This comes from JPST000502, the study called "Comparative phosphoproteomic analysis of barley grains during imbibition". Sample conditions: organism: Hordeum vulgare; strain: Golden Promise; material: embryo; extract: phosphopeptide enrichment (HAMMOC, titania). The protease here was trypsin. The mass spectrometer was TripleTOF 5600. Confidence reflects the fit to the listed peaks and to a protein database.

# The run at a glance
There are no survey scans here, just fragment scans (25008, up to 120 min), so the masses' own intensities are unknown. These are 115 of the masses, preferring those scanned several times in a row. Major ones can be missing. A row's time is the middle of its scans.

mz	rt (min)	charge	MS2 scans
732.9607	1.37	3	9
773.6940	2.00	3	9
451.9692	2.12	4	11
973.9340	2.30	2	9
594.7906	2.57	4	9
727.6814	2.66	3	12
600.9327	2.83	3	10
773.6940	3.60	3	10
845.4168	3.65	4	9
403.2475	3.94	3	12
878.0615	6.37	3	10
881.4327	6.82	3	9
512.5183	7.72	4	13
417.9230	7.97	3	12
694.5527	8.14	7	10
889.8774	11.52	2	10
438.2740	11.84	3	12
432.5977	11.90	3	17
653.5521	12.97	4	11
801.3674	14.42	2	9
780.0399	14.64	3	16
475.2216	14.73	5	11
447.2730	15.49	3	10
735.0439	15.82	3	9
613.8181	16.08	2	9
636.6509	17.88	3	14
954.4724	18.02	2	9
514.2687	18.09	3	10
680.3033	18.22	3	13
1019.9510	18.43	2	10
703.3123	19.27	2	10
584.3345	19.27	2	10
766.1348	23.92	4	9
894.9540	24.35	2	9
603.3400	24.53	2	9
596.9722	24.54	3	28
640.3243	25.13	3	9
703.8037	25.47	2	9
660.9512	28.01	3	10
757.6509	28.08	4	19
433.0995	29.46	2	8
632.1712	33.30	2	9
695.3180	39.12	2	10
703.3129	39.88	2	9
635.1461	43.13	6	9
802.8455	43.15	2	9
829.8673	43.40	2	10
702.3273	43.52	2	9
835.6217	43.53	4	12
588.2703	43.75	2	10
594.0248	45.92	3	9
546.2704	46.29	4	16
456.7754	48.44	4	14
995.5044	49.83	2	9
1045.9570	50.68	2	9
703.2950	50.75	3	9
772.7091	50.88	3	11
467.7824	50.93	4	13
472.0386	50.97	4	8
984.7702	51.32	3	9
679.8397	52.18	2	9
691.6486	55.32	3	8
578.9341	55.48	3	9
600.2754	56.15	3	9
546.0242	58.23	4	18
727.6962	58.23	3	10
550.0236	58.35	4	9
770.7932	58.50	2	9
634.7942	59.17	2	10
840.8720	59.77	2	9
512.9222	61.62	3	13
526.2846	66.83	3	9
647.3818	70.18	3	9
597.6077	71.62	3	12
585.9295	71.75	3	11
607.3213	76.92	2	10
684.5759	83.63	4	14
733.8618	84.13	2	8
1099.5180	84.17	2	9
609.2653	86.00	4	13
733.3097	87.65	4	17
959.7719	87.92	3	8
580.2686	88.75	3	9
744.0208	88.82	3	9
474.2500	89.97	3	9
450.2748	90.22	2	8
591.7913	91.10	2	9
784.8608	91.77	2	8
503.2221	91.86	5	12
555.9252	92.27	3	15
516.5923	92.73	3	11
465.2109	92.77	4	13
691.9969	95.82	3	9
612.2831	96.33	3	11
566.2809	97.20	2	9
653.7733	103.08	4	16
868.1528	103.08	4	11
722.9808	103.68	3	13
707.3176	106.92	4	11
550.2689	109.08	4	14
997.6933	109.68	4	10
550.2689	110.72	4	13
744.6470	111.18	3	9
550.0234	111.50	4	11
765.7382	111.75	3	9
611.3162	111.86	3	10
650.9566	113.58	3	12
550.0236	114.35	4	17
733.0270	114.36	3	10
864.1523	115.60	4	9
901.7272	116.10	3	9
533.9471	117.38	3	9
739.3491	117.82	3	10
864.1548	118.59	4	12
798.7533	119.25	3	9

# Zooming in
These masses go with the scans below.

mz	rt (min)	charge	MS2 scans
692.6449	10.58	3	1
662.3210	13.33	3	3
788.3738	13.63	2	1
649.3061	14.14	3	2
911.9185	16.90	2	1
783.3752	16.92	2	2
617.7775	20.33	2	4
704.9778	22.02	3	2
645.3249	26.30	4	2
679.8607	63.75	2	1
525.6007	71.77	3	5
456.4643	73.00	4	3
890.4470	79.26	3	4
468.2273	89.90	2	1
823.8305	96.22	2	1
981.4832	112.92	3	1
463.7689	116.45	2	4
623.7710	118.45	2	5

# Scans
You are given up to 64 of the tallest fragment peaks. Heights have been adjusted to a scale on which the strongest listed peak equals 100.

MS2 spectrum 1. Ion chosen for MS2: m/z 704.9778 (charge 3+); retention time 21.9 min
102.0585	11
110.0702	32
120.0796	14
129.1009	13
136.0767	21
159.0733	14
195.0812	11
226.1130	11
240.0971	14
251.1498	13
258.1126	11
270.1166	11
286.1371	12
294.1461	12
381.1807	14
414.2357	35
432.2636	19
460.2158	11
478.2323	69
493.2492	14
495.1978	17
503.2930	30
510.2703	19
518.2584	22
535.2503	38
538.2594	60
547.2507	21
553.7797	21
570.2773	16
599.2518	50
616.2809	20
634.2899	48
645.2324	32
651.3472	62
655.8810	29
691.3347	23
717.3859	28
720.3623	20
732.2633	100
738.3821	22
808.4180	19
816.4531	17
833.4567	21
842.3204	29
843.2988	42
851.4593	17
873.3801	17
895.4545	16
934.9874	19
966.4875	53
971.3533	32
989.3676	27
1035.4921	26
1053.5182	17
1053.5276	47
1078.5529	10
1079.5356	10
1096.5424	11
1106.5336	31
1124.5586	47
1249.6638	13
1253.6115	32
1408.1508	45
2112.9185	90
Peak annotations: 294.15 = y_2 | 381.18 = y_3 | 478.23 = y_4 | 645.23 = y_5 | 732.26 = y_6 | 989.37 = y_8 | 159.07 = b_2 | 538.26 = b_5 | 651.35 = b_6 | 738.38 = b_7 | 851.46 = b_8 | 966.49 = b_9 | 1053.52 = b_10 | 1124.56 = b_11 | 1253.61 = b_12 | 691.33 = b_13++ | 129.10 = y_1-H2O | 414.24 = y_4-CH4SO | 460.22 = y_4-H2O | 547.25 = y_5-H3PO4 | 634.29 = y_6-H3PO4 | 842.32 = y_7-H2O | 843.30 = y_7-NH3 | 971.35 = y_8-H2O | 720.36 = b_7-H2O | 833.46 = b_8-H2O | 518.26 = b_10-H2O++ | 1106.53 = b_11-H2O | 553.78 = b_11-H2O++ | 510.27 = a_5 | 2112.92 = precursor | 251.15 = internal-LH | 110.07 = imm(H)
Proposed peptides: {"ASELHISLDSAEQSS(+79.97)PSM(+15.99)K": "98%"}

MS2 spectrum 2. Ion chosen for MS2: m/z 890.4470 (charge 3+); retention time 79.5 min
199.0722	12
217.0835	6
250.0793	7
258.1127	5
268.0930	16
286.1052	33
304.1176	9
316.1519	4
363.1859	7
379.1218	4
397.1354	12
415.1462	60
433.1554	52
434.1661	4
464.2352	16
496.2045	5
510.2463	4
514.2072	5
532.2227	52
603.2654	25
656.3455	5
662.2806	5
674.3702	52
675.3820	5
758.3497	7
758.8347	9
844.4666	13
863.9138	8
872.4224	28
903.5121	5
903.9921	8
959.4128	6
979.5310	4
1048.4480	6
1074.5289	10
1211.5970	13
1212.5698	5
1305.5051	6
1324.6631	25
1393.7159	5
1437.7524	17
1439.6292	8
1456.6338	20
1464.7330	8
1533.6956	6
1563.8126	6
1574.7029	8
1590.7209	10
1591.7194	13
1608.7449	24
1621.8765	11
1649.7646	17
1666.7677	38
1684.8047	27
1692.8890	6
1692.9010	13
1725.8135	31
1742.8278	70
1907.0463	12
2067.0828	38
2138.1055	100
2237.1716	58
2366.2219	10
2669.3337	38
Peak annotations: 363.19 = y_3 | 464.24 = y_4 | 674.37 = y_6 | 844.47 = y_8 | 1074.53 = y_10 | 1211.60 = y_11 | 1324.66 = y_12 | 1437.75 = y_13 | 1621.88 = y_15 | 1692.90 = y_16 | 903.51 = y_17++ | 1907.05 = y_18 | 2067.08 = y_19 | 2138.11 = y_20 | 2237.17 = y_21 | 2366.22 = y_22 | 217.08 = b_2 | 304.12 = b_3 | 433.16 = b_4 | 532.22 = b_5 | 603.27 = b_6 | 1048.45 = b_10 | 199.07 = b_2-H2O | 286.11 = b_3-H2O | 415.15 = b_4-H2O | 514.21 = b_5-H2O | 959.41 = b_9-H2O | 2669.33 = precursor | 316.15 = internal-SEV
Proposed peptides: {"(+42.01)-SSSEVAC(+57.02)TLAALILHDDGIPITSEK": "99%"}

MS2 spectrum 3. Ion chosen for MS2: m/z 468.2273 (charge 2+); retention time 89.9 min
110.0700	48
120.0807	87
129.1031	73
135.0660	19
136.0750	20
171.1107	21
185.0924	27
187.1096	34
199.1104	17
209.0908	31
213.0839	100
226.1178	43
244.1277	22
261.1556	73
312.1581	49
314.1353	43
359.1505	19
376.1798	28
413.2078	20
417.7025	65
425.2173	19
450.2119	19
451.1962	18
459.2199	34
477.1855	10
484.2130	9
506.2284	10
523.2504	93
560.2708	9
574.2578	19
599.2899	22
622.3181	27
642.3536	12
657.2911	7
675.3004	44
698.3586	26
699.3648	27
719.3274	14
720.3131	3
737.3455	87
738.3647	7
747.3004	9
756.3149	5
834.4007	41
Peak annotations: 261.16 = y_2 | 376.18 = y_3 | 523.25 = y_4 | 622.32 = y_5 | 737.35 = y_6 | 834.40 = y_7 | 417.70 = y_7++ | 199.11 = b_2 | 314.14 = b_3 | 413.21 = b_4 | 560.27 = b_5 | 675.30 = b_6 | 129.10 = y_1-H2O | 244.13 = y_2-NH3 | 359.15 = y_3-NH3 | 506.23 = y_4-NH3 | 719.33 = y_6-H2O | 720.31 = y_6-NH3 | 657.29 = b_6-H2O | 171.11 = a_2 | 459.22 = precursor-H2O++ | 120.08 = imm(F)
Proposed peptides: {"TPDVFDNK": "99%"}

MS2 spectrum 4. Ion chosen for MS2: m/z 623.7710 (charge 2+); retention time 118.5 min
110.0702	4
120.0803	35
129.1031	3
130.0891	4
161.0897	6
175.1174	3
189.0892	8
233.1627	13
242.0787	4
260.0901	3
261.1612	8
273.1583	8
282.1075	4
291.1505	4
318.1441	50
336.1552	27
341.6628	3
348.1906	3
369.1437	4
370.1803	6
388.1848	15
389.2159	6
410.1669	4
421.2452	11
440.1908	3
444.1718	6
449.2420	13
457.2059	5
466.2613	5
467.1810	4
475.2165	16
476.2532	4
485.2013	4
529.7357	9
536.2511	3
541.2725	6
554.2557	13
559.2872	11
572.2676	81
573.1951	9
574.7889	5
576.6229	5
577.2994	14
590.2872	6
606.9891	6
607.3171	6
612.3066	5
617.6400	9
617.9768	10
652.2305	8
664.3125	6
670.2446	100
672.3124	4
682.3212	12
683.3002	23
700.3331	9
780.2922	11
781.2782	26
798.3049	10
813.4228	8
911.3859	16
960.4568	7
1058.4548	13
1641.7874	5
Peak annotations: 573.20 = y_5 | 670.24 = y_6 | 798.30 = y_7 | 911.39 = y_8 | 1058.45 = y_9 | 529.74 = y_9++ | 189.09 = b_2 | 336.16 = b_3 | 449.24 = b_4 | 577.30 = b_5 | 129.10 = y_1-H2O | 273.16 = y_3-H3PO4 | 388.18 = y_4-H3PO4 | 475.22 = y_5-H3PO4 | 572.27 = y_6-H3PO4 | 652.23 = y_6-H2O | 700.33 = y_7-H3PO4 | 780.29 = y_7-H2O | 781.28 = y_7-NH3 | 813.42 = y_8-H3PO4 | 318.14 = b_3-H2O | 559.29 = b_5-H2O | 161.09 = a_2 | 421.25 = a_4 | 574.79 = precursor-H3PO4++ | 261.16 = internal-FL | 348.19 = internal-SFL | 476.25 = internal-SFLQ | 120.08 = imm(F)
Proposed peptides: {"TSFLQPSDS(+79.97)GK": "98%"}

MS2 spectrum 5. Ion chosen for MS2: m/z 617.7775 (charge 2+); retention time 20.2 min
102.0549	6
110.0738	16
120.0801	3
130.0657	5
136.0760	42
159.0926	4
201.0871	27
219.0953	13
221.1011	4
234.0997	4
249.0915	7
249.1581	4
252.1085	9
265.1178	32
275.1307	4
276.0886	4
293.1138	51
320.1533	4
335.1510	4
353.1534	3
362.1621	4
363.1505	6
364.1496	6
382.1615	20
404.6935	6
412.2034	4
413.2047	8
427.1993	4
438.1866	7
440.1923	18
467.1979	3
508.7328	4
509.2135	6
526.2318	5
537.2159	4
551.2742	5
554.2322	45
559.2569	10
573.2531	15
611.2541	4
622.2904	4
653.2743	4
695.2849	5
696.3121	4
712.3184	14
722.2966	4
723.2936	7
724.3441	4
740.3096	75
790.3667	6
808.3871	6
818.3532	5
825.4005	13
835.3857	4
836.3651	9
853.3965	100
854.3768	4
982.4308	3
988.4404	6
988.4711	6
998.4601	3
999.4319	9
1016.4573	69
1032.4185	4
Peak annotations: 219.10 = y_2 | 382.16 = y_3 | 440.19 = b_4 | 554.23 = b_5 | 740.31 = b_6 | 853.40 = b_7 | 427.20 = b_7++ | 1016.46 = b_8 | 508.73 = b_8++ | 573.25 = b_9++ | 201.09 = y_2-H2O | 364.15 = y_3-H2O | 722.30 = b_6-H2O | 835.39 = b_7-H2O | 836.37 = b_7-NH3 | 999.43 = b_8-NH3 | 275.13 = a_3 | 712.32 = a_6 | 825.40 = a_7 | 252.11 = internal-HN | 265.12 = internal-YE-CO | 293.11 = internal-YE | 438.19 = internal-HNW | 467.20 = internal-SQHN | 551.27 = internal-HNWI | 102.05 = imm(E) | 110.07 = imm(H) | 136.08 = imm(Y) | 159.09 = imm(W)
Proposed peptides: {"SSQHNWIYEA": "99%"}

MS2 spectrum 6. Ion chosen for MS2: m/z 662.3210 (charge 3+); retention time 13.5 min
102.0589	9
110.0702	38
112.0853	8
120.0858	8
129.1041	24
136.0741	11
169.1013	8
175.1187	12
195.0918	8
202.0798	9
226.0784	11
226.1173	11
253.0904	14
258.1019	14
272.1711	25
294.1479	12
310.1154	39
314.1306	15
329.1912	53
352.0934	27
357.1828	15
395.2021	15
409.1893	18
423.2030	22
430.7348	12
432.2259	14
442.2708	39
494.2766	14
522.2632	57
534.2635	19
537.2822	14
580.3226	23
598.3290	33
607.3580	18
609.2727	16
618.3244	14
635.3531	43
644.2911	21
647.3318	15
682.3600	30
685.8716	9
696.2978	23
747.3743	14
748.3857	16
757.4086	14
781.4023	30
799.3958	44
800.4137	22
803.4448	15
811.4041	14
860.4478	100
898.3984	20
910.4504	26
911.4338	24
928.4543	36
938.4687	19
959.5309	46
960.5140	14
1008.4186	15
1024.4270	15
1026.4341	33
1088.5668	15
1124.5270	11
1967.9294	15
Peak annotations: 175.12 = y_1 | 272.17 = y_2 | 329.19 = y_3 | 442.27 = y_4 | 609.27 = y_5 | 696.30 = y_6 | 1026.43 = y_9 | 522.26 = b_5 | 635.35 = b_6 | 803.44 = b_8 | 860.45 = b_9 | 430.73 = b_9++ | 959.53 = b_10 | 1088.57 = b_11 | 598.33 = y_6-H3PO4 | 799.40 = y_8-H3PO4 | 928.45 = y_9-H3PO4 | 1008.42 = y_9-H2O | 607.36 = a_6 | 202.08 = internal-NS | 226.12 = internal-PAG | 253.09 = internal-HD | 310.12 = internal-GHD | 110.07 = imm(H) | 112.09 = imm(R-NH3)
Proposed peptides: {"IVGHDIPAGVENSSS(+79.97)LGPR": "75%", "IVGHDIPAGVENSS(+79.97)SLGPR": "25%"}
Same sequence; the site is what is uncertain.

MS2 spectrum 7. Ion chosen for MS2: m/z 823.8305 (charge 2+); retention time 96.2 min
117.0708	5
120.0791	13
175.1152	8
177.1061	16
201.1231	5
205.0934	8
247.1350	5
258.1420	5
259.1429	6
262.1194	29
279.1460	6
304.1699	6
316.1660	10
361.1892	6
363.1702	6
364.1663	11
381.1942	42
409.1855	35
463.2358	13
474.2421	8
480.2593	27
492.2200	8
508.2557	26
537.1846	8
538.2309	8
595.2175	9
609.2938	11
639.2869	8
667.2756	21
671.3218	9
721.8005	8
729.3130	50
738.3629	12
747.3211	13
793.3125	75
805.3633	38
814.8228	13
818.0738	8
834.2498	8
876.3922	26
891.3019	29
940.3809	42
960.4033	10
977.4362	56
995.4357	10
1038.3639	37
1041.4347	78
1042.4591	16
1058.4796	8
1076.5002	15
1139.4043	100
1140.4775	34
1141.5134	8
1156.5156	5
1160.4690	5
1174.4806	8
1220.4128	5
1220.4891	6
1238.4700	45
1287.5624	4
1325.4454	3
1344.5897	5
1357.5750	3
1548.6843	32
Peak annotations: 538.23 = y_4 | 667.28 = y_5 | 891.30 = y_7 | 1038.36 = y_8 | 1139.40 = y_9 | 721.80 = y_12++ | 205.09 = b_2 | 262.12 = b_3 | 409.19 = b_4 | 508.26 = b_5 | 609.29 = b_6 | 1238.47 = b_11 | 793.31 = y_7-H3PO4 | 940.38 = y_8-H3PO4 | 1041.43 = y_9-H3PO4 | 1174.48 = y_10-CH4SO | 1287.56 = y_11-H3PO4 | 1344.59 = y_12-H3PO4 | 738.36 = b_7-H2O | 1140.48 = b_11-H3PO4 | 1220.49 = b_11-H2O | 381.19 = a_4 | 480.26 = a_5 | 814.82 = precursor-H2O++ | 201.12 = internal-VT | 120.08 = imm(F)
Proposed peptides: {"GFGFVTFGS(+79.97)EESM(+15.99)R": "98%"}

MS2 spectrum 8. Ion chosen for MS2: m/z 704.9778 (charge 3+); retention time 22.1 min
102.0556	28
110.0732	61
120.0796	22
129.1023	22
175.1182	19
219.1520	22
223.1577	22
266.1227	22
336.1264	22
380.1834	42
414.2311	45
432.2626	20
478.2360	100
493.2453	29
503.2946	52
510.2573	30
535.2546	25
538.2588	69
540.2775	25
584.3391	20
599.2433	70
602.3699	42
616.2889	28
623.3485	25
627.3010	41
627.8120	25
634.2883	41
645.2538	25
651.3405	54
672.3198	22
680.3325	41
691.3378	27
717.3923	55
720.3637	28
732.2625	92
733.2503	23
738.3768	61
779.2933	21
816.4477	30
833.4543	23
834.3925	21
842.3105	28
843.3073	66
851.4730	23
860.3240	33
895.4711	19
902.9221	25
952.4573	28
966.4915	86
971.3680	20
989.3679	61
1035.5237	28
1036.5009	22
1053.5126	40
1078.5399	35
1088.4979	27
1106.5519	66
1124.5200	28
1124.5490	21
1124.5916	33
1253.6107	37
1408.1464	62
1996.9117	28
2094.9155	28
Same precursor as scan 1 and at about the same time. Recurring here: that scan's b_9, b_10, b_11, b_12, b_13++, y_4, y_6 and y_8.
Peak annotations: 478.24 = y_4 | 732.26 = y_6 | 860.32 = y_7 | 989.37 = y_8 | 538.26 = b_5 | 651.34 = b_6 | 738.38 = b_7 | 851.47 = b_8 | 966.49 = b_9 | 1053.51 = b_10 | 1124.55 = b_11 | 1253.61 = b_12 | 627.30 = b_12++ | 691.34 = b_13++ | 129.10 = y_1-H2O | 634.29 = y_6-H3PO4 | 842.31 = y_7-H2O | 843.31 = y_7-NH3 | 971.37 = y_8-H2O | 720.36 = b_7-H2O | 833.45 = b_8-H2O | 1035.52 = b_10-H2O | 1106.55 = b_11-H2O | 623.35 = a_6 | 672.32 = precursor-H3PO4+++ | 102.06 = imm(E) | 110.07 = imm(H)
Proposed peptides: {"ASELHISLDSAEQSS(+79.97)PSM(+15.99)K": "95%"}

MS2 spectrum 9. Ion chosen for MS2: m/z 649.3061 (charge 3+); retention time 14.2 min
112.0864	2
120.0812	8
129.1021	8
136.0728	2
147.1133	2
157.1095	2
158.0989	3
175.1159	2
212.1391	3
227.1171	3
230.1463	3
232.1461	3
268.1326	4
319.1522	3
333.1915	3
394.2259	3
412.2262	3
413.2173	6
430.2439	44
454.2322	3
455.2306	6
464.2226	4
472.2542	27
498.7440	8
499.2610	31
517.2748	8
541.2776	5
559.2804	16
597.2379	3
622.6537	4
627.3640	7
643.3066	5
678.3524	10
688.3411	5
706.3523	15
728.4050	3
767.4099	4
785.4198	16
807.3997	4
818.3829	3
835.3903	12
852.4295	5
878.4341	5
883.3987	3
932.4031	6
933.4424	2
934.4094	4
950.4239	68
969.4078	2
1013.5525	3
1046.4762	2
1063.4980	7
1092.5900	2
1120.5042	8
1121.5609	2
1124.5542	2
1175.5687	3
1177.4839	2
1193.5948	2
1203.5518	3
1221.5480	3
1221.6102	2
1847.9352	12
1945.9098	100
Peak annotations: 175.12 = y_1 | 333.19 = y_3 | 430.24 = y_4 | 597.24 = y_5 | 883.40 = y_8 | 498.74 = y_9++ | 472.25 = b_4 | 559.28 = b_5 | 706.35 = b_6 | 835.39 = b_7 | 950.42 = b_8 | 1063.50 = b_9 | 157.11 = y_1-H2O | 412.23 = y_4-H2O | 413.22 = y_4-NH3 | 499.26 = y_5-H3PO4 | 627.36 = y_6-H3PO4 | 728.41 = y_7-H3PO4 | 785.42 = y_8-H3PO4 | 1013.55 = y_10-H3PO4 | 227.12 = b_2-NH3 | 454.23 = b_4-H2O | 455.23 = b_4-NH3 | 541.28 = b_5-H2O | 688.34 = b_6-H2O | 818.38 = b_7-NH3 | 932.40 = b_8-H2O | 1046.48 = b_9-NH3 | 1203.55 = b_11-H2O | 678.35 = a_6 | 807.40 = a_7 | 643.31 = precursor-H2O+++ | 112.09 = imm(R-NH3) | 120.08 = imm(F)
Proposed peptides: {"RSLDSFEDLGTKS(+79.97)PTGR": "98%"}

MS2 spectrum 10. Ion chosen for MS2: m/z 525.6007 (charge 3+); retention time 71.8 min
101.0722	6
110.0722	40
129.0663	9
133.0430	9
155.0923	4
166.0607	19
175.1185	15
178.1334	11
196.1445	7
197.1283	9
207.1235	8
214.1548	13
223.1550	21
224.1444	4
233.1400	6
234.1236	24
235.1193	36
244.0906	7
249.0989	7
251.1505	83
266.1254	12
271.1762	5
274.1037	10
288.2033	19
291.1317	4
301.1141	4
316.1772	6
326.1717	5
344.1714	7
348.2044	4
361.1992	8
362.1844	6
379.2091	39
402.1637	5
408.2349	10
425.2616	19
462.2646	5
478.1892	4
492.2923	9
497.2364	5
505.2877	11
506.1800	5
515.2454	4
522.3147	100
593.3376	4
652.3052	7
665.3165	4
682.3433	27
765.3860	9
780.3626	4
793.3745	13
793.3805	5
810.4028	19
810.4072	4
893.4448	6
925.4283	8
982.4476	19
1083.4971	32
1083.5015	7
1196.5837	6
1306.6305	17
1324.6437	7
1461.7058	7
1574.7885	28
Peak annotations: 175.12 = y_1 | 288.20 = y_2 | 425.26 = y_3 | 522.31 = y_4 | 682.34 = y_5 | 810.40 = y_6 | 925.43 = y_7 | 982.45 = y_8 | 1083.50 = y_9 | 1196.58 = y_10 | 1324.64 = y_11 | 1461.71 = y_12 | 251.15 = b_2 | 379.21 = b_3 | 492.29 = b_4 | 593.34 = b_5 | 765.39 = b_7 | 893.44 = b_8 | 271.18 = y_2-NH3 | 408.23 = y_3-NH3 | 505.29 = y_4-NH3 | 665.32 = y_5-NH3 | 793.37 = y_6-NH3 | 1306.63 = y_11-H2O | 233.14 = b_2-H2O | 361.20 = b_3-H2O | 362.18 = b_3-NH3 | 223.16 = a_2 | 1574.79 = precursor | 207.12 = internal-PH-CO | 235.12 = internal-PH | 244.09 = internal-DQ | 266.13 = internal-HQ | 274.10 = internal-TGD | 301.11 = internal-GDQ | 348.20 = internal-PHL | 402.16 = internal-TGDQ | 101.07 = imm(Q) | 110.07 = imm(H) | 133.04 = imm(C(cam))
Proposed peptides: {"LHQITGDQC(+57.02)PHLR": "99%"}

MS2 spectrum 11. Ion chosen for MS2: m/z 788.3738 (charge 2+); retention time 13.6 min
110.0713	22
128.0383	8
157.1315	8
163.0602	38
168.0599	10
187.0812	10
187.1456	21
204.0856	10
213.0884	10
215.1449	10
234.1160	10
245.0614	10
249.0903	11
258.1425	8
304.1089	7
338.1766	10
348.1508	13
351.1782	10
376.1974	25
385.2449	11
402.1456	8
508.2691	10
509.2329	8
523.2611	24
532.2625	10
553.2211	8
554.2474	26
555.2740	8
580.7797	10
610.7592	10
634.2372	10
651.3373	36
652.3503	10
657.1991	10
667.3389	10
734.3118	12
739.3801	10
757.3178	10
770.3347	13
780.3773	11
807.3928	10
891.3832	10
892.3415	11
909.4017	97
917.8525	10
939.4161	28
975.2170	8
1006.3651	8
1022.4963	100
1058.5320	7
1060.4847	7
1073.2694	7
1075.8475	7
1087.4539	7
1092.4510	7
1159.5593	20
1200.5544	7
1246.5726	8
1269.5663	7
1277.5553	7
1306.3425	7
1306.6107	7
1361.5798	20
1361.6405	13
Peak annotations: 376.20 = y_4 | 523.26 = y_5 | 780.38 = y_7 | 909.40 = y_8 | 1022.50 = y_9 | 1159.56 = y_10 | 1246.57 = y_11 | 554.25 = b_5 | 667.34 = b_6 | 1200.55 = b_10 | 891.38 = y_8-H2O | 1269.57 = b_11-H2O | 187.15 = a_2 | 509.23 = internal-HIEE | 110.07 = imm(H)
Proposed peptides: {"TLDSHIEEQFSGGR": "70%", "TLDSHIEEQFGSGR": "30%"}
The evidence is split between these peptides.

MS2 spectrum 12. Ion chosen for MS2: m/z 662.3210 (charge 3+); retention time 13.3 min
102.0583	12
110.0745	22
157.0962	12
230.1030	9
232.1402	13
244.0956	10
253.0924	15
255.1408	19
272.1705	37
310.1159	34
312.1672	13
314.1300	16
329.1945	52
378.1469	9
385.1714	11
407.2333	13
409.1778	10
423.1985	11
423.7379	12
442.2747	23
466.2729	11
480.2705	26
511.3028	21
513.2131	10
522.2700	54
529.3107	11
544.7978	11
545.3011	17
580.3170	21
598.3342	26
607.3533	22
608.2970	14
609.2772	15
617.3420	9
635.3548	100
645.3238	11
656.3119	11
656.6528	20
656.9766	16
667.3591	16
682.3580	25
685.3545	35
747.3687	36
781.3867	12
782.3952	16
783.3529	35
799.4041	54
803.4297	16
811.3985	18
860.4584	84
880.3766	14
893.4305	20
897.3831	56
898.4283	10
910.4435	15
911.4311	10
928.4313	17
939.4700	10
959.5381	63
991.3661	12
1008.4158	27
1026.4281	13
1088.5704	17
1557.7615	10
Peak annotations: 272.17 = y_2 | 329.19 = y_3 | 442.27 = y_4 | 609.28 = y_5 | 783.35 = y_7 | 897.38 = y_8 | 1026.43 = y_9 | 407.23 = b_4 | 522.27 = b_5 | 635.35 = b_6 | 803.43 = b_8 | 860.46 = b_9 | 959.54 = b_10 | 480.27 = b_10++ | 1088.57 = b_11 | 544.80 = b_11++ | 645.32 = b_13++ | 255.14 = y_2-NH3 | 312.17 = y_3-NH3 | 511.30 = y_5-H3PO4 | 598.33 = y_6-H3PO4 | 685.35 = y_7-H3PO4 | 799.40 = y_8-H3PO4 | 928.43 = y_9-H3PO4 | 1008.42 = y_9-H2O | 617.34 = b_6-H2O | 607.35 = a_6 | 656.31 = precursor-H2O+++ | 656.65 = precursor-NH3+++ | 157.10 = internal-VG | 244.10 = internal-EN | 253.09 = internal-HD | 310.12 = internal-GHD | 423.20 = internal-GHDI
Proposed peptides: {"IVGHDIPAGVENSSS(+79.97)LGPR": "70%", "IVGHDIPAGVENSS(+79.97)SLGPR": "25%"}
Same sequence; the site is what is uncertain.

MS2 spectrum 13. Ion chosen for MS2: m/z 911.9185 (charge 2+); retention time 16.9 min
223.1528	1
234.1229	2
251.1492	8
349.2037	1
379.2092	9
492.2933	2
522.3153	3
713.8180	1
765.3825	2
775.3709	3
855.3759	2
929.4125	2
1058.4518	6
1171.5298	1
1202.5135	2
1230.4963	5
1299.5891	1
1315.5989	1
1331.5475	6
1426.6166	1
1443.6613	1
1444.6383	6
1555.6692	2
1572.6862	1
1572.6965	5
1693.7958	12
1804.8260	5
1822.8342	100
Compared with scan 10, this peptide measures about 248.04 Da heavier. Recurring here: that scan's b_2, b_3, b_4, b_7 and y_4. Moved by the same mass: that scan's y_6 to 1058.45, y_8 to 1230.50, y_9 to 1331.55, y_10 to 1444.64, y_11 to 1572.69.
Peak annotations: 522.32 = y_4 | 1058.45 = y_6 | 1230.50 = y_8 | 1331.55 = y_9 | 1444.64 = y_10 | 1572.69 = y_11 | 855.38 = y_12++ | 251.15 = b_2 | 379.21 = b_3 | 492.29 = b_4 | 765.38 = b_7 | 1426.62 = y_10-H2O | 713.82 = y_10-H2O++ | 1555.67 = y_11-NH3 | 223.15 = a_2 | 1822.83 = precursor
Proposed peptides: {"LHQITGDQC(+305.07)PHLR": "85%"}

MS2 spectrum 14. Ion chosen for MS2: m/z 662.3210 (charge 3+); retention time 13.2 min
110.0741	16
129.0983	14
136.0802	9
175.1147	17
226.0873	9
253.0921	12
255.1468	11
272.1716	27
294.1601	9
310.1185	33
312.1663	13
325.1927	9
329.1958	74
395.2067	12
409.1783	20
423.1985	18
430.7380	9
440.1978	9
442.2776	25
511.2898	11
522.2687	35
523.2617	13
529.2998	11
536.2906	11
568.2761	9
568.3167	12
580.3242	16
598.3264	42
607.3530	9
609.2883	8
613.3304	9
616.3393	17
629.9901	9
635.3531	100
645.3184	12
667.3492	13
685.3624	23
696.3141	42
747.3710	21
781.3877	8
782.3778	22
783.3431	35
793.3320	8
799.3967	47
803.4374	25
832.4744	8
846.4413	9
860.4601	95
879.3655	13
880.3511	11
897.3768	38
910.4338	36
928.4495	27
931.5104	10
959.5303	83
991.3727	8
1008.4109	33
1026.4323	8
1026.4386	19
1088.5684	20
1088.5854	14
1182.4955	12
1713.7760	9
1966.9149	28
Peak annotations: 272.17 = y_2 | 329.20 = y_3 | 442.28 = y_4 | 696.31 = y_6 | 783.34 = y_7 | 897.38 = y_8 | 1026.43 = y_9 | 1182.50 = y_11 | 522.27 = b_5 | 635.35 = b_6 | 803.44 = b_8 | 860.46 = b_9 | 430.74 = b_9++ | 959.53 = b_10 | 1088.57 = b_11 | 645.32 = b_13++ | 1713.78 = b_17 | 255.15 = y_2-NH3 | 312.17 = y_3-NH3 | 511.29 = y_5-H3PO4 | 598.33 = y_6-H3PO4 | 685.36 = y_7-H3PO4 | 799.40 = y_8-H3PO4 | 879.37 = y_8-H2O | 880.35 = y_8-NH3 | 440.20 = y_8-H2O++ | 928.45 = y_9-H3PO4 | 1008.41 = y_9-H2O | 607.35 = a_6 | 253.09 = internal-HD | 423.20 = internal-GHDI | 568.28 = internal-PAGVEN | 110.07 = imm(H)
Proposed peptides: {"IVGHDIPAGVENSSS(+79.97)LGPR": "60%", "IVGHDIPAGVENSS(+79.97)SLGPR": "30%", "IVGHDIPAGVENS(+79.97)SSLGPR": "10%"}
Same sequence; the site is what is uncertain.

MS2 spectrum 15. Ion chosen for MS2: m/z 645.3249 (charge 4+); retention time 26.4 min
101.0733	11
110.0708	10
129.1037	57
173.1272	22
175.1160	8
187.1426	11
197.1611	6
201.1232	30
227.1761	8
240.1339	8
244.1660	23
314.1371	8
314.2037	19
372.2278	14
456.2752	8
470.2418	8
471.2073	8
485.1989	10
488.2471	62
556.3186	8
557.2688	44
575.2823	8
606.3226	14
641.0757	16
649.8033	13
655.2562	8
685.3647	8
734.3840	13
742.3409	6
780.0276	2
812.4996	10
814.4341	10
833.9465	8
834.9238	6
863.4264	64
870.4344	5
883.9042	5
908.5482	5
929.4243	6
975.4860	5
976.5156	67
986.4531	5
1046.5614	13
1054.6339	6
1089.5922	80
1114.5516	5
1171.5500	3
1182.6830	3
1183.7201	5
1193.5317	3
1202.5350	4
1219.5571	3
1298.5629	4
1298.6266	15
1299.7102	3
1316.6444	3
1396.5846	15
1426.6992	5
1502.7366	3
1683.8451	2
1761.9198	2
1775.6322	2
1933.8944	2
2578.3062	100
Peak annotations: 175.12 = y_1 | 488.25 = y_4 | 655.26 = y_5 | 1396.58 = y_12 | 883.90 = y_15++ | 812.50 = b_7 | 1054.63 = b_9 | 456.28 = b_12+++ | 833.95 = b_15++ | 556.32 = b_15+++ | 470.24 = y_4-H2O | 557.27 = y_5-H3PO4 | 685.36 = y_6-H3PO4 | 929.42 = y_8-H3PO4 | 986.45 = y_9-H3PO4 | 1298.63 = y_12-H3PO4 | 649.80 = y_12-H3PO4++ | 1426.70 = y_13-H3PO4 | 834.92 = y_15-H3PO4++ | 908.55 = b_8-NH3 | 641.08 = precursor-NH3++++ | 2578.31 = precursor | 314.14 = internal-PSE | 485.20 = internal-PSQGD
Proposed peptides: {"KLTLQLDLEKPSQGDEKS(+79.97)PSER": "98%"}

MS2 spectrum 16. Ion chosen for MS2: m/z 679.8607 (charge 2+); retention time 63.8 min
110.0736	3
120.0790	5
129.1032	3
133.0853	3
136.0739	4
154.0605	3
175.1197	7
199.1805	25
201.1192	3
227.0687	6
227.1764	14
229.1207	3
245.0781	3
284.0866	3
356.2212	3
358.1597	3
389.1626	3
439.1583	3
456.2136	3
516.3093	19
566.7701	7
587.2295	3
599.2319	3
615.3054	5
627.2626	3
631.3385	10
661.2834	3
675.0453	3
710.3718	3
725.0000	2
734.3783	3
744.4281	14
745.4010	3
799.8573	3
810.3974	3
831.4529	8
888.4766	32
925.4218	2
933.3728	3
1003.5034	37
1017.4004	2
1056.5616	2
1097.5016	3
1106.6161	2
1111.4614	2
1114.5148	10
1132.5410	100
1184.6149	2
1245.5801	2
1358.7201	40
Peak annotations: 175.12 = y_1 | 516.31 = y_4 | 631.34 = y_5 | 744.43 = y_6 | 831.45 = y_7 | 888.48 = y_8 | 1003.50 = y_9 | 1132.54 = y_10 | 566.77 = y_10++ | 227.18 = b_2 | 356.22 = b_3 | 615.31 = b_6 | 1184.61 = b_11 | 710.37 = b_7-H2O | 199.18 = a_2 | 1358.72 = precursor | 245.08 = internal-ED | 358.16 = internal-IED
Proposed peptides: {"LIEDGSLDELVR": "99%"}

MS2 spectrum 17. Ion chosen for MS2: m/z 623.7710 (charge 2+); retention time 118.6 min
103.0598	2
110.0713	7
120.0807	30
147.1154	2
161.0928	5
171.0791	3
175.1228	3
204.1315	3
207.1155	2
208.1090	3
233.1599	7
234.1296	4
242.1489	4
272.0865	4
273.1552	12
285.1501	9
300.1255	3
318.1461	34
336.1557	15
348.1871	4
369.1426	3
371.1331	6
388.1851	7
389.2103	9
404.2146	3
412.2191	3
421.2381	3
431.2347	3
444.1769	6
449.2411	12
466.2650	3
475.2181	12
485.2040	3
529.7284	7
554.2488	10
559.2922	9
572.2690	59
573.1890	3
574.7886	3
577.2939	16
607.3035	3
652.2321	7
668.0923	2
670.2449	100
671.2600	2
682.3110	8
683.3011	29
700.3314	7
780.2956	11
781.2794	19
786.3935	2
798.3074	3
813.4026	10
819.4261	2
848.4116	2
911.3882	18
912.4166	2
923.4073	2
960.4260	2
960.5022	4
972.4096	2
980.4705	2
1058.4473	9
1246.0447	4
The same precursor as scan 4 and at about the same time. Shared peaks include scan 4's b_4, b_5, y_5, y_6, y_7, y_8, y_9 and y_9++.
Peak annotations: 147.12 = y_1 | 204.13 = y_2 | 371.13 = y_3 | 573.19 = y_5 | 670.24 = y_6 | 798.31 = y_7 | 911.39 = y_8 | 1058.45 = y_9 | 529.73 = y_9++ | 336.16 = b_3 | 449.24 = b_4 | 577.29 = b_5 | 273.16 = y_3-H3PO4 | 388.19 = y_4-H3PO4 | 475.22 = y_5-H3PO4 | 572.27 = y_6-H3PO4 | 652.23 = y_6-H2O | 700.33 = y_7-H3PO4 | 780.30 = y_7-H2O | 781.28 = y_7-NH3 | 813.40 = y_8-H3PO4 | 171.08 = b_2-H2O | 318.15 = b_3-H2O | 431.23 = b_4-H2O | 559.29 = b_5-H2O | 161.09 = a_2 | 574.79 = precursor-H3PO4++ | 242.15 = internal-LQ | 120.08 = imm(F)
Proposed peptides: {"TSFLQPSDS(+79.97)GK": "99%"}

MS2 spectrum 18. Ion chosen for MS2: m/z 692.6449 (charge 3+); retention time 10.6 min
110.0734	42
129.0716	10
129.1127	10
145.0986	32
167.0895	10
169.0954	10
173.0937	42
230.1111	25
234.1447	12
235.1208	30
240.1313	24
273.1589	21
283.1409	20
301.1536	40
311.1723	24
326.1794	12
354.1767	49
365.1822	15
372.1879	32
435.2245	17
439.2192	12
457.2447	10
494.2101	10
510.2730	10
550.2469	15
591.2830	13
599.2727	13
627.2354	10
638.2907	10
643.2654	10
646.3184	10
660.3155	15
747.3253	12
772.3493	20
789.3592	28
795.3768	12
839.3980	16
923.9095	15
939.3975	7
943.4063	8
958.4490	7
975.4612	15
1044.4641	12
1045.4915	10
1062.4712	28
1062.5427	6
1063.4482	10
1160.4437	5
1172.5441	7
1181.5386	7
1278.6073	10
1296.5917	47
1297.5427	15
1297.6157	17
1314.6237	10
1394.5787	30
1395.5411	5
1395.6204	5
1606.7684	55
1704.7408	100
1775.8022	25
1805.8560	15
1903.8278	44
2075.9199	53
Peak annotations: 234.14 = y_2 | 435.22 = y_4 | 550.25 = y_5 | 1160.44 = y_10 | 1297.54 = y_11 | 1394.58 = y_12 | 1704.74 = y_16 | 1775.80 = y_17 | 923.91 = y_18++ | 1903.83 = y_19 | 173.09 = b_2 | 230.11 = b_3 | 301.15 = b_4 | 372.19 = b_5 | 789.36 = y_8-H3PO4 | 975.46 = y_9-H3PO4 | 1062.47 = y_10-H3PO4 | 1296.59 = y_12-H3PO4 | 1606.77 = y_16-H3PO4 | 839.40 = y_17-H3PO4++ | 1805.86 = y_19-H3PO4 | 943.41 = y_19-H2O++ | 283.14 = b_4-H2O | 354.18 = b_5-H2O | 145.10 = a_2 | 2075.92 = precursor | 169.10 = internal-AP | 235.12 = internal-PH | 311.17 = internal-AAPA | 110.07 = imm(H)
Proposed peptides: {"TAGAAPAAAPHSWGS(+79.97)LDSNSK": "95%"}

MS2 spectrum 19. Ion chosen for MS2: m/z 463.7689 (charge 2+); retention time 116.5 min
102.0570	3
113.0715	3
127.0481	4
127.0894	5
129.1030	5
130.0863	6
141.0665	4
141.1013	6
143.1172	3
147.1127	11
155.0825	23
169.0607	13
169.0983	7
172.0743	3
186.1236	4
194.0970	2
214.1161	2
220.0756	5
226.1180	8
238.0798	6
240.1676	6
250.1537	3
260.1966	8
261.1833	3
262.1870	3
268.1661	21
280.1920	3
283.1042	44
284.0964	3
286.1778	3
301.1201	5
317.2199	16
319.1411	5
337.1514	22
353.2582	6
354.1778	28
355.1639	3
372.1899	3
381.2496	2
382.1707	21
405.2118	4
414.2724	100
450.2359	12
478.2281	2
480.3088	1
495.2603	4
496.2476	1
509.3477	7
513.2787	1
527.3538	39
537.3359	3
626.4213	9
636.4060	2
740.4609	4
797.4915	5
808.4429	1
Peak annotations: 147.11 = y_1 | 260.20 = y_2 | 317.22 = y_3 | 414.27 = y_4 | 527.35 = y_5 | 626.42 = y_6 | 740.46 = y_7 | 797.49 = y_8 | 301.12 = b_3 | 129.10 = y_1-H2O | 130.09 = y_1-NH3 | 169.06 = b_2-H2O | 283.10 = b_3-H2O | 382.17 = b_4-H2O | 495.26 = b_5-H2O | 496.25 = b_5-NH3 | 155.08 = internal-PG | 268.17 = internal-LPG | 381.25 = internal-LPGI
Proposed peptides: {"EGNVLPGIK": "99%"}

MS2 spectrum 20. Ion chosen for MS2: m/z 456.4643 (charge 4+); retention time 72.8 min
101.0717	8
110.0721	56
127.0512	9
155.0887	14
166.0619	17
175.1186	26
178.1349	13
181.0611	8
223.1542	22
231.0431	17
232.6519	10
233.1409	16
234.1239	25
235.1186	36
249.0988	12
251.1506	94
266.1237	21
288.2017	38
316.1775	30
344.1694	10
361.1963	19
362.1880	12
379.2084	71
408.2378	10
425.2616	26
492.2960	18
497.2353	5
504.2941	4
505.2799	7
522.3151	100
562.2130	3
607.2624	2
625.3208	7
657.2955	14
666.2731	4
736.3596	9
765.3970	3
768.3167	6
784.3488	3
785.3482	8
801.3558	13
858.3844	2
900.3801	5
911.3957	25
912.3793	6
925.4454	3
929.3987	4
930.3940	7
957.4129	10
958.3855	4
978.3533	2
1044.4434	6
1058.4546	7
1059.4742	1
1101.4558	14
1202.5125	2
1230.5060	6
Same neutral mass as scan 13, in a different charge state, but 56 min later. The peaks in common include that scan's b_2, b_3, b_4, b_7, y_4, y_6 and y_8.
Peak annotations: 175.12 = y_1 | 288.20 = y_2 | 425.26 = y_3 | 522.32 = y_4 | 930.39 = y_5 | 1058.45 = y_6 | 1230.51 = y_8 | 666.27 = y_9++ | 251.15 = b_2 | 379.21 = b_3 | 492.30 = b_4 | 765.40 = b_7 | 768.32 = b_11++ | 408.24 = y_3-NH3 | 505.28 = y_4-NH3 | 233.14 = b_2-H2O | 361.20 = b_3-H2O | 362.19 = b_3-NH3 | 223.15 = a_2 | 235.12 = internal-PH | 266.12 = internal-HQ | 101.07 = imm(Q) | 110.07 = imm(H)
Proposed peptides: {"LHQITGDQC(+305.07)PHLR": "90%"}

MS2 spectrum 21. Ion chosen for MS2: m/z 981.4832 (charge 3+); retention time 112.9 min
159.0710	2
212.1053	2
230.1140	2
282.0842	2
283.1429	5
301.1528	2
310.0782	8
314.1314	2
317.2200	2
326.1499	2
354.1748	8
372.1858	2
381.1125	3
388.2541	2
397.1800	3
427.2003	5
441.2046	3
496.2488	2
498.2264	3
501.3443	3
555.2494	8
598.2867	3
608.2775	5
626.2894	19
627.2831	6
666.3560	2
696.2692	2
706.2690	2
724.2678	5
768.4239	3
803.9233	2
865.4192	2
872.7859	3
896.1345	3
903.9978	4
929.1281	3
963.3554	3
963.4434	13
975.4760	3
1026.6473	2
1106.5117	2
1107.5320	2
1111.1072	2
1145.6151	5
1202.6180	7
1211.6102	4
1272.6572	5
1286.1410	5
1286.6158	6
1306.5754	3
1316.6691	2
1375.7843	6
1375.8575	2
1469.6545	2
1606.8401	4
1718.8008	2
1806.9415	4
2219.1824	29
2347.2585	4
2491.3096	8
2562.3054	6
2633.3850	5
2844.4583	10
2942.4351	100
Peak annotations: 317.22 = y_3 | 388.25 = y_4 | 501.34 = y_5 | 1026.65 = y_10 | 1375.78 = y_13 | 768.42 = y_14++ | 1606.84 = y_15 | 803.92 = y_15++ | 904.00 = y_17++ | 2219.18 = y_21 | 1145.62 = y_22++ | 2347.26 = y_23 | 1202.62 = y_24++ | 1286.14 = y_25++ | 230.11 = b_3 | 301.15 = b_4 | 372.19 = b_5 | 724.27 = b_9 | 1272.66 = y_26-H3PO4++ | 212.11 = b_3-H2O | 283.14 = b_4-H2O | 354.17 = b_5-H2O | 441.20 = b_6-H3PO4 | 498.23 = b_7-H3PO4 | 555.25 = b_8-H3PO4 | 626.29 = b_9-H3PO4 | 706.27 = b_9-H2O | 1469.65 = b_17-H3PO4 | 696.27 = a_9 | 975.48 = precursor-H2O+++ | 2942.44 = precursor | 310.08 = internal-AAS(+79.97)
Proposed peptides: {"SAAAAS(+79.97)GGAPESVTVAC(+57.02)PDHLIIADLAVAK": "90%", "S(+79.97)AAAASGGAPESVTVAC(+57.02)PDHLIIADLAVAK": "10%"}
Same sequence; the site is what is uncertain.

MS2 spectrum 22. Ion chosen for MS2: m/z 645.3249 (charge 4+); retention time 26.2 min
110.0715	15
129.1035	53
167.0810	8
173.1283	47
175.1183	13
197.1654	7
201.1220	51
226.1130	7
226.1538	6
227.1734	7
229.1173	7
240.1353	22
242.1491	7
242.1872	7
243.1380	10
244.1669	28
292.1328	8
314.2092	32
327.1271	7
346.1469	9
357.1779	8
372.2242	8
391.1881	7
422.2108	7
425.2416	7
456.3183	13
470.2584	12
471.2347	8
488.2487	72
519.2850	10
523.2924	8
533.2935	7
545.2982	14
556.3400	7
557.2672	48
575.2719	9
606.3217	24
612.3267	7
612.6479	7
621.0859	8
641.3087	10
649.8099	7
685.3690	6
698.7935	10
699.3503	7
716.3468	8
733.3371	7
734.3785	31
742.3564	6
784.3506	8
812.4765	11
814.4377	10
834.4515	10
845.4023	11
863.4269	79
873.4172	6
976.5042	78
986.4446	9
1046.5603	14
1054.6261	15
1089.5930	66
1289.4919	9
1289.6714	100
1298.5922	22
Same precursor as scan 15 and at about the same time. Recurring here: that scan's b_9, y_1 and y_4.
Peak annotations: 175.12 = y_1 | 391.19 = y_3 | 488.25 = y_4 | 698.79 = y_12++ | 242.19 = b_2 | 456.32 = b_4 | 812.48 = b_7 | 1054.63 = b_9 | 557.27 = y_5-H3PO4 | 685.37 = y_6-H3PO4 | 986.44 = y_9-H3PO4 | 1298.59 = y_12-H3PO4 | 649.81 = y_12-H3PO4++ | 357.18 = internal-QLD | 470.26 = internal-LQLD
Proposed peptides: {"KLTLQLDLEKPSQGDEKS(+79.97)PSER": "98%"}

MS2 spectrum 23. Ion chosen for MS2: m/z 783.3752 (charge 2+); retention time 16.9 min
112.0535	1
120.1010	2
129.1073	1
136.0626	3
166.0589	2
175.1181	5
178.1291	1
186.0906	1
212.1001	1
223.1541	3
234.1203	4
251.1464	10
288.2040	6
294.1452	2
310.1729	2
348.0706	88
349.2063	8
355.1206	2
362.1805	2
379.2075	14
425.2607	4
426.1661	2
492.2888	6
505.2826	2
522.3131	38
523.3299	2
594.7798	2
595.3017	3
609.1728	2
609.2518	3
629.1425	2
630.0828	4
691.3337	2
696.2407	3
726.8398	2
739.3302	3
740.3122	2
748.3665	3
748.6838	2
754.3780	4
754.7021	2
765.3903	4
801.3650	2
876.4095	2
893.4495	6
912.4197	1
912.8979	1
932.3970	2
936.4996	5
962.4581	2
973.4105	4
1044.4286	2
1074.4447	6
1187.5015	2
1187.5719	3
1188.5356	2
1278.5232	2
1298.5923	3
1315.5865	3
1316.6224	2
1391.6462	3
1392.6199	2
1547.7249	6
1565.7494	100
Relative to scan 10, the neutral mass is about 9.04 Da lighter. Shared peaks include that scan's b_3, b_4, b_7, b_8, y_1, y_2, y_3 and y_4. Shifted by that mass: scan 10's y_6 to 801.37, y_8 to 973.41, y_9 to 1074.44, y_11 to 1315.59.
Peak annotations: 175.12 = y_1 | 288.20 = y_2 | 425.26 = y_3 | 522.31 = y_4 | 801.37 = y_6 | 973.41 = y_8 | 1074.44 = y_9 | 1315.59 = y_11 | 726.84 = y_12++ | 251.15 = b_2 | 379.21 = b_3 | 492.29 = b_4 | 765.39 = b_7 | 893.45 = b_8 | 1044.43 = b_9 | 1391.65 = b_12 | 505.28 = y_4-NH3 | 1298.59 = y_11-NH3 | 362.18 = b_3-NH3 | 748.37 = b_7-NH3 | 876.41 = b_8-NH3 | 223.15 = a_2 | 1565.75 = precursor
Proposed peptides: {"LHQITGDQC(+47.98)PHLR": "90%"}

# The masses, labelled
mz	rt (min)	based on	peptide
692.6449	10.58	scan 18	TAGAAPAAAPHSWGS(+79.97)LDSNSK
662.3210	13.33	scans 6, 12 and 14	IVGHDIPAGVENSSS(+79.97)LGPR (site uncertain)
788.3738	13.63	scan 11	TLDSHIEEQFSGGR (uncertain)
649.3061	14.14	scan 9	RSLDSFEDLGTKS(+79.97)PTGR
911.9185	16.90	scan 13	LHQITGDQC(+305.07)PHLR
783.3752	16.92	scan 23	LHQITGDQC(+47.98)PHLR
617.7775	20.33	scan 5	SSQHNWIYEA
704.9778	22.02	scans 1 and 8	ASELHISLDSAEQSS(+79.97)PSM(+15.99)K
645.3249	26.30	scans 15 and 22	KLTLQLDLEKPSQGDEKS(+79.97)PSER
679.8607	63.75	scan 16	LIEDGSLDELVR
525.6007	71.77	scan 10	LHQITGDQC(+57.02)PHLR
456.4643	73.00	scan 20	LHQITGDQC(+305.07)PHLR
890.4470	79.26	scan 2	(+42.01)-SSSEVAC(+57.02)TLAALILHDDGIPITSEK
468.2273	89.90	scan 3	TPDVFDNK
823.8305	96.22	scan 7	GFGFVTFGS(+79.97)EESM(+15.99)R
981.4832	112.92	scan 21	SAAAAS(+79.97)GGAPESVTVAC(+57.02)PDHLIIADLAVAK (site uncertain)
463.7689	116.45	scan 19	EGNVLPGIK
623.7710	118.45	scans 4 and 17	TSFLQPSDS(+79.97)GK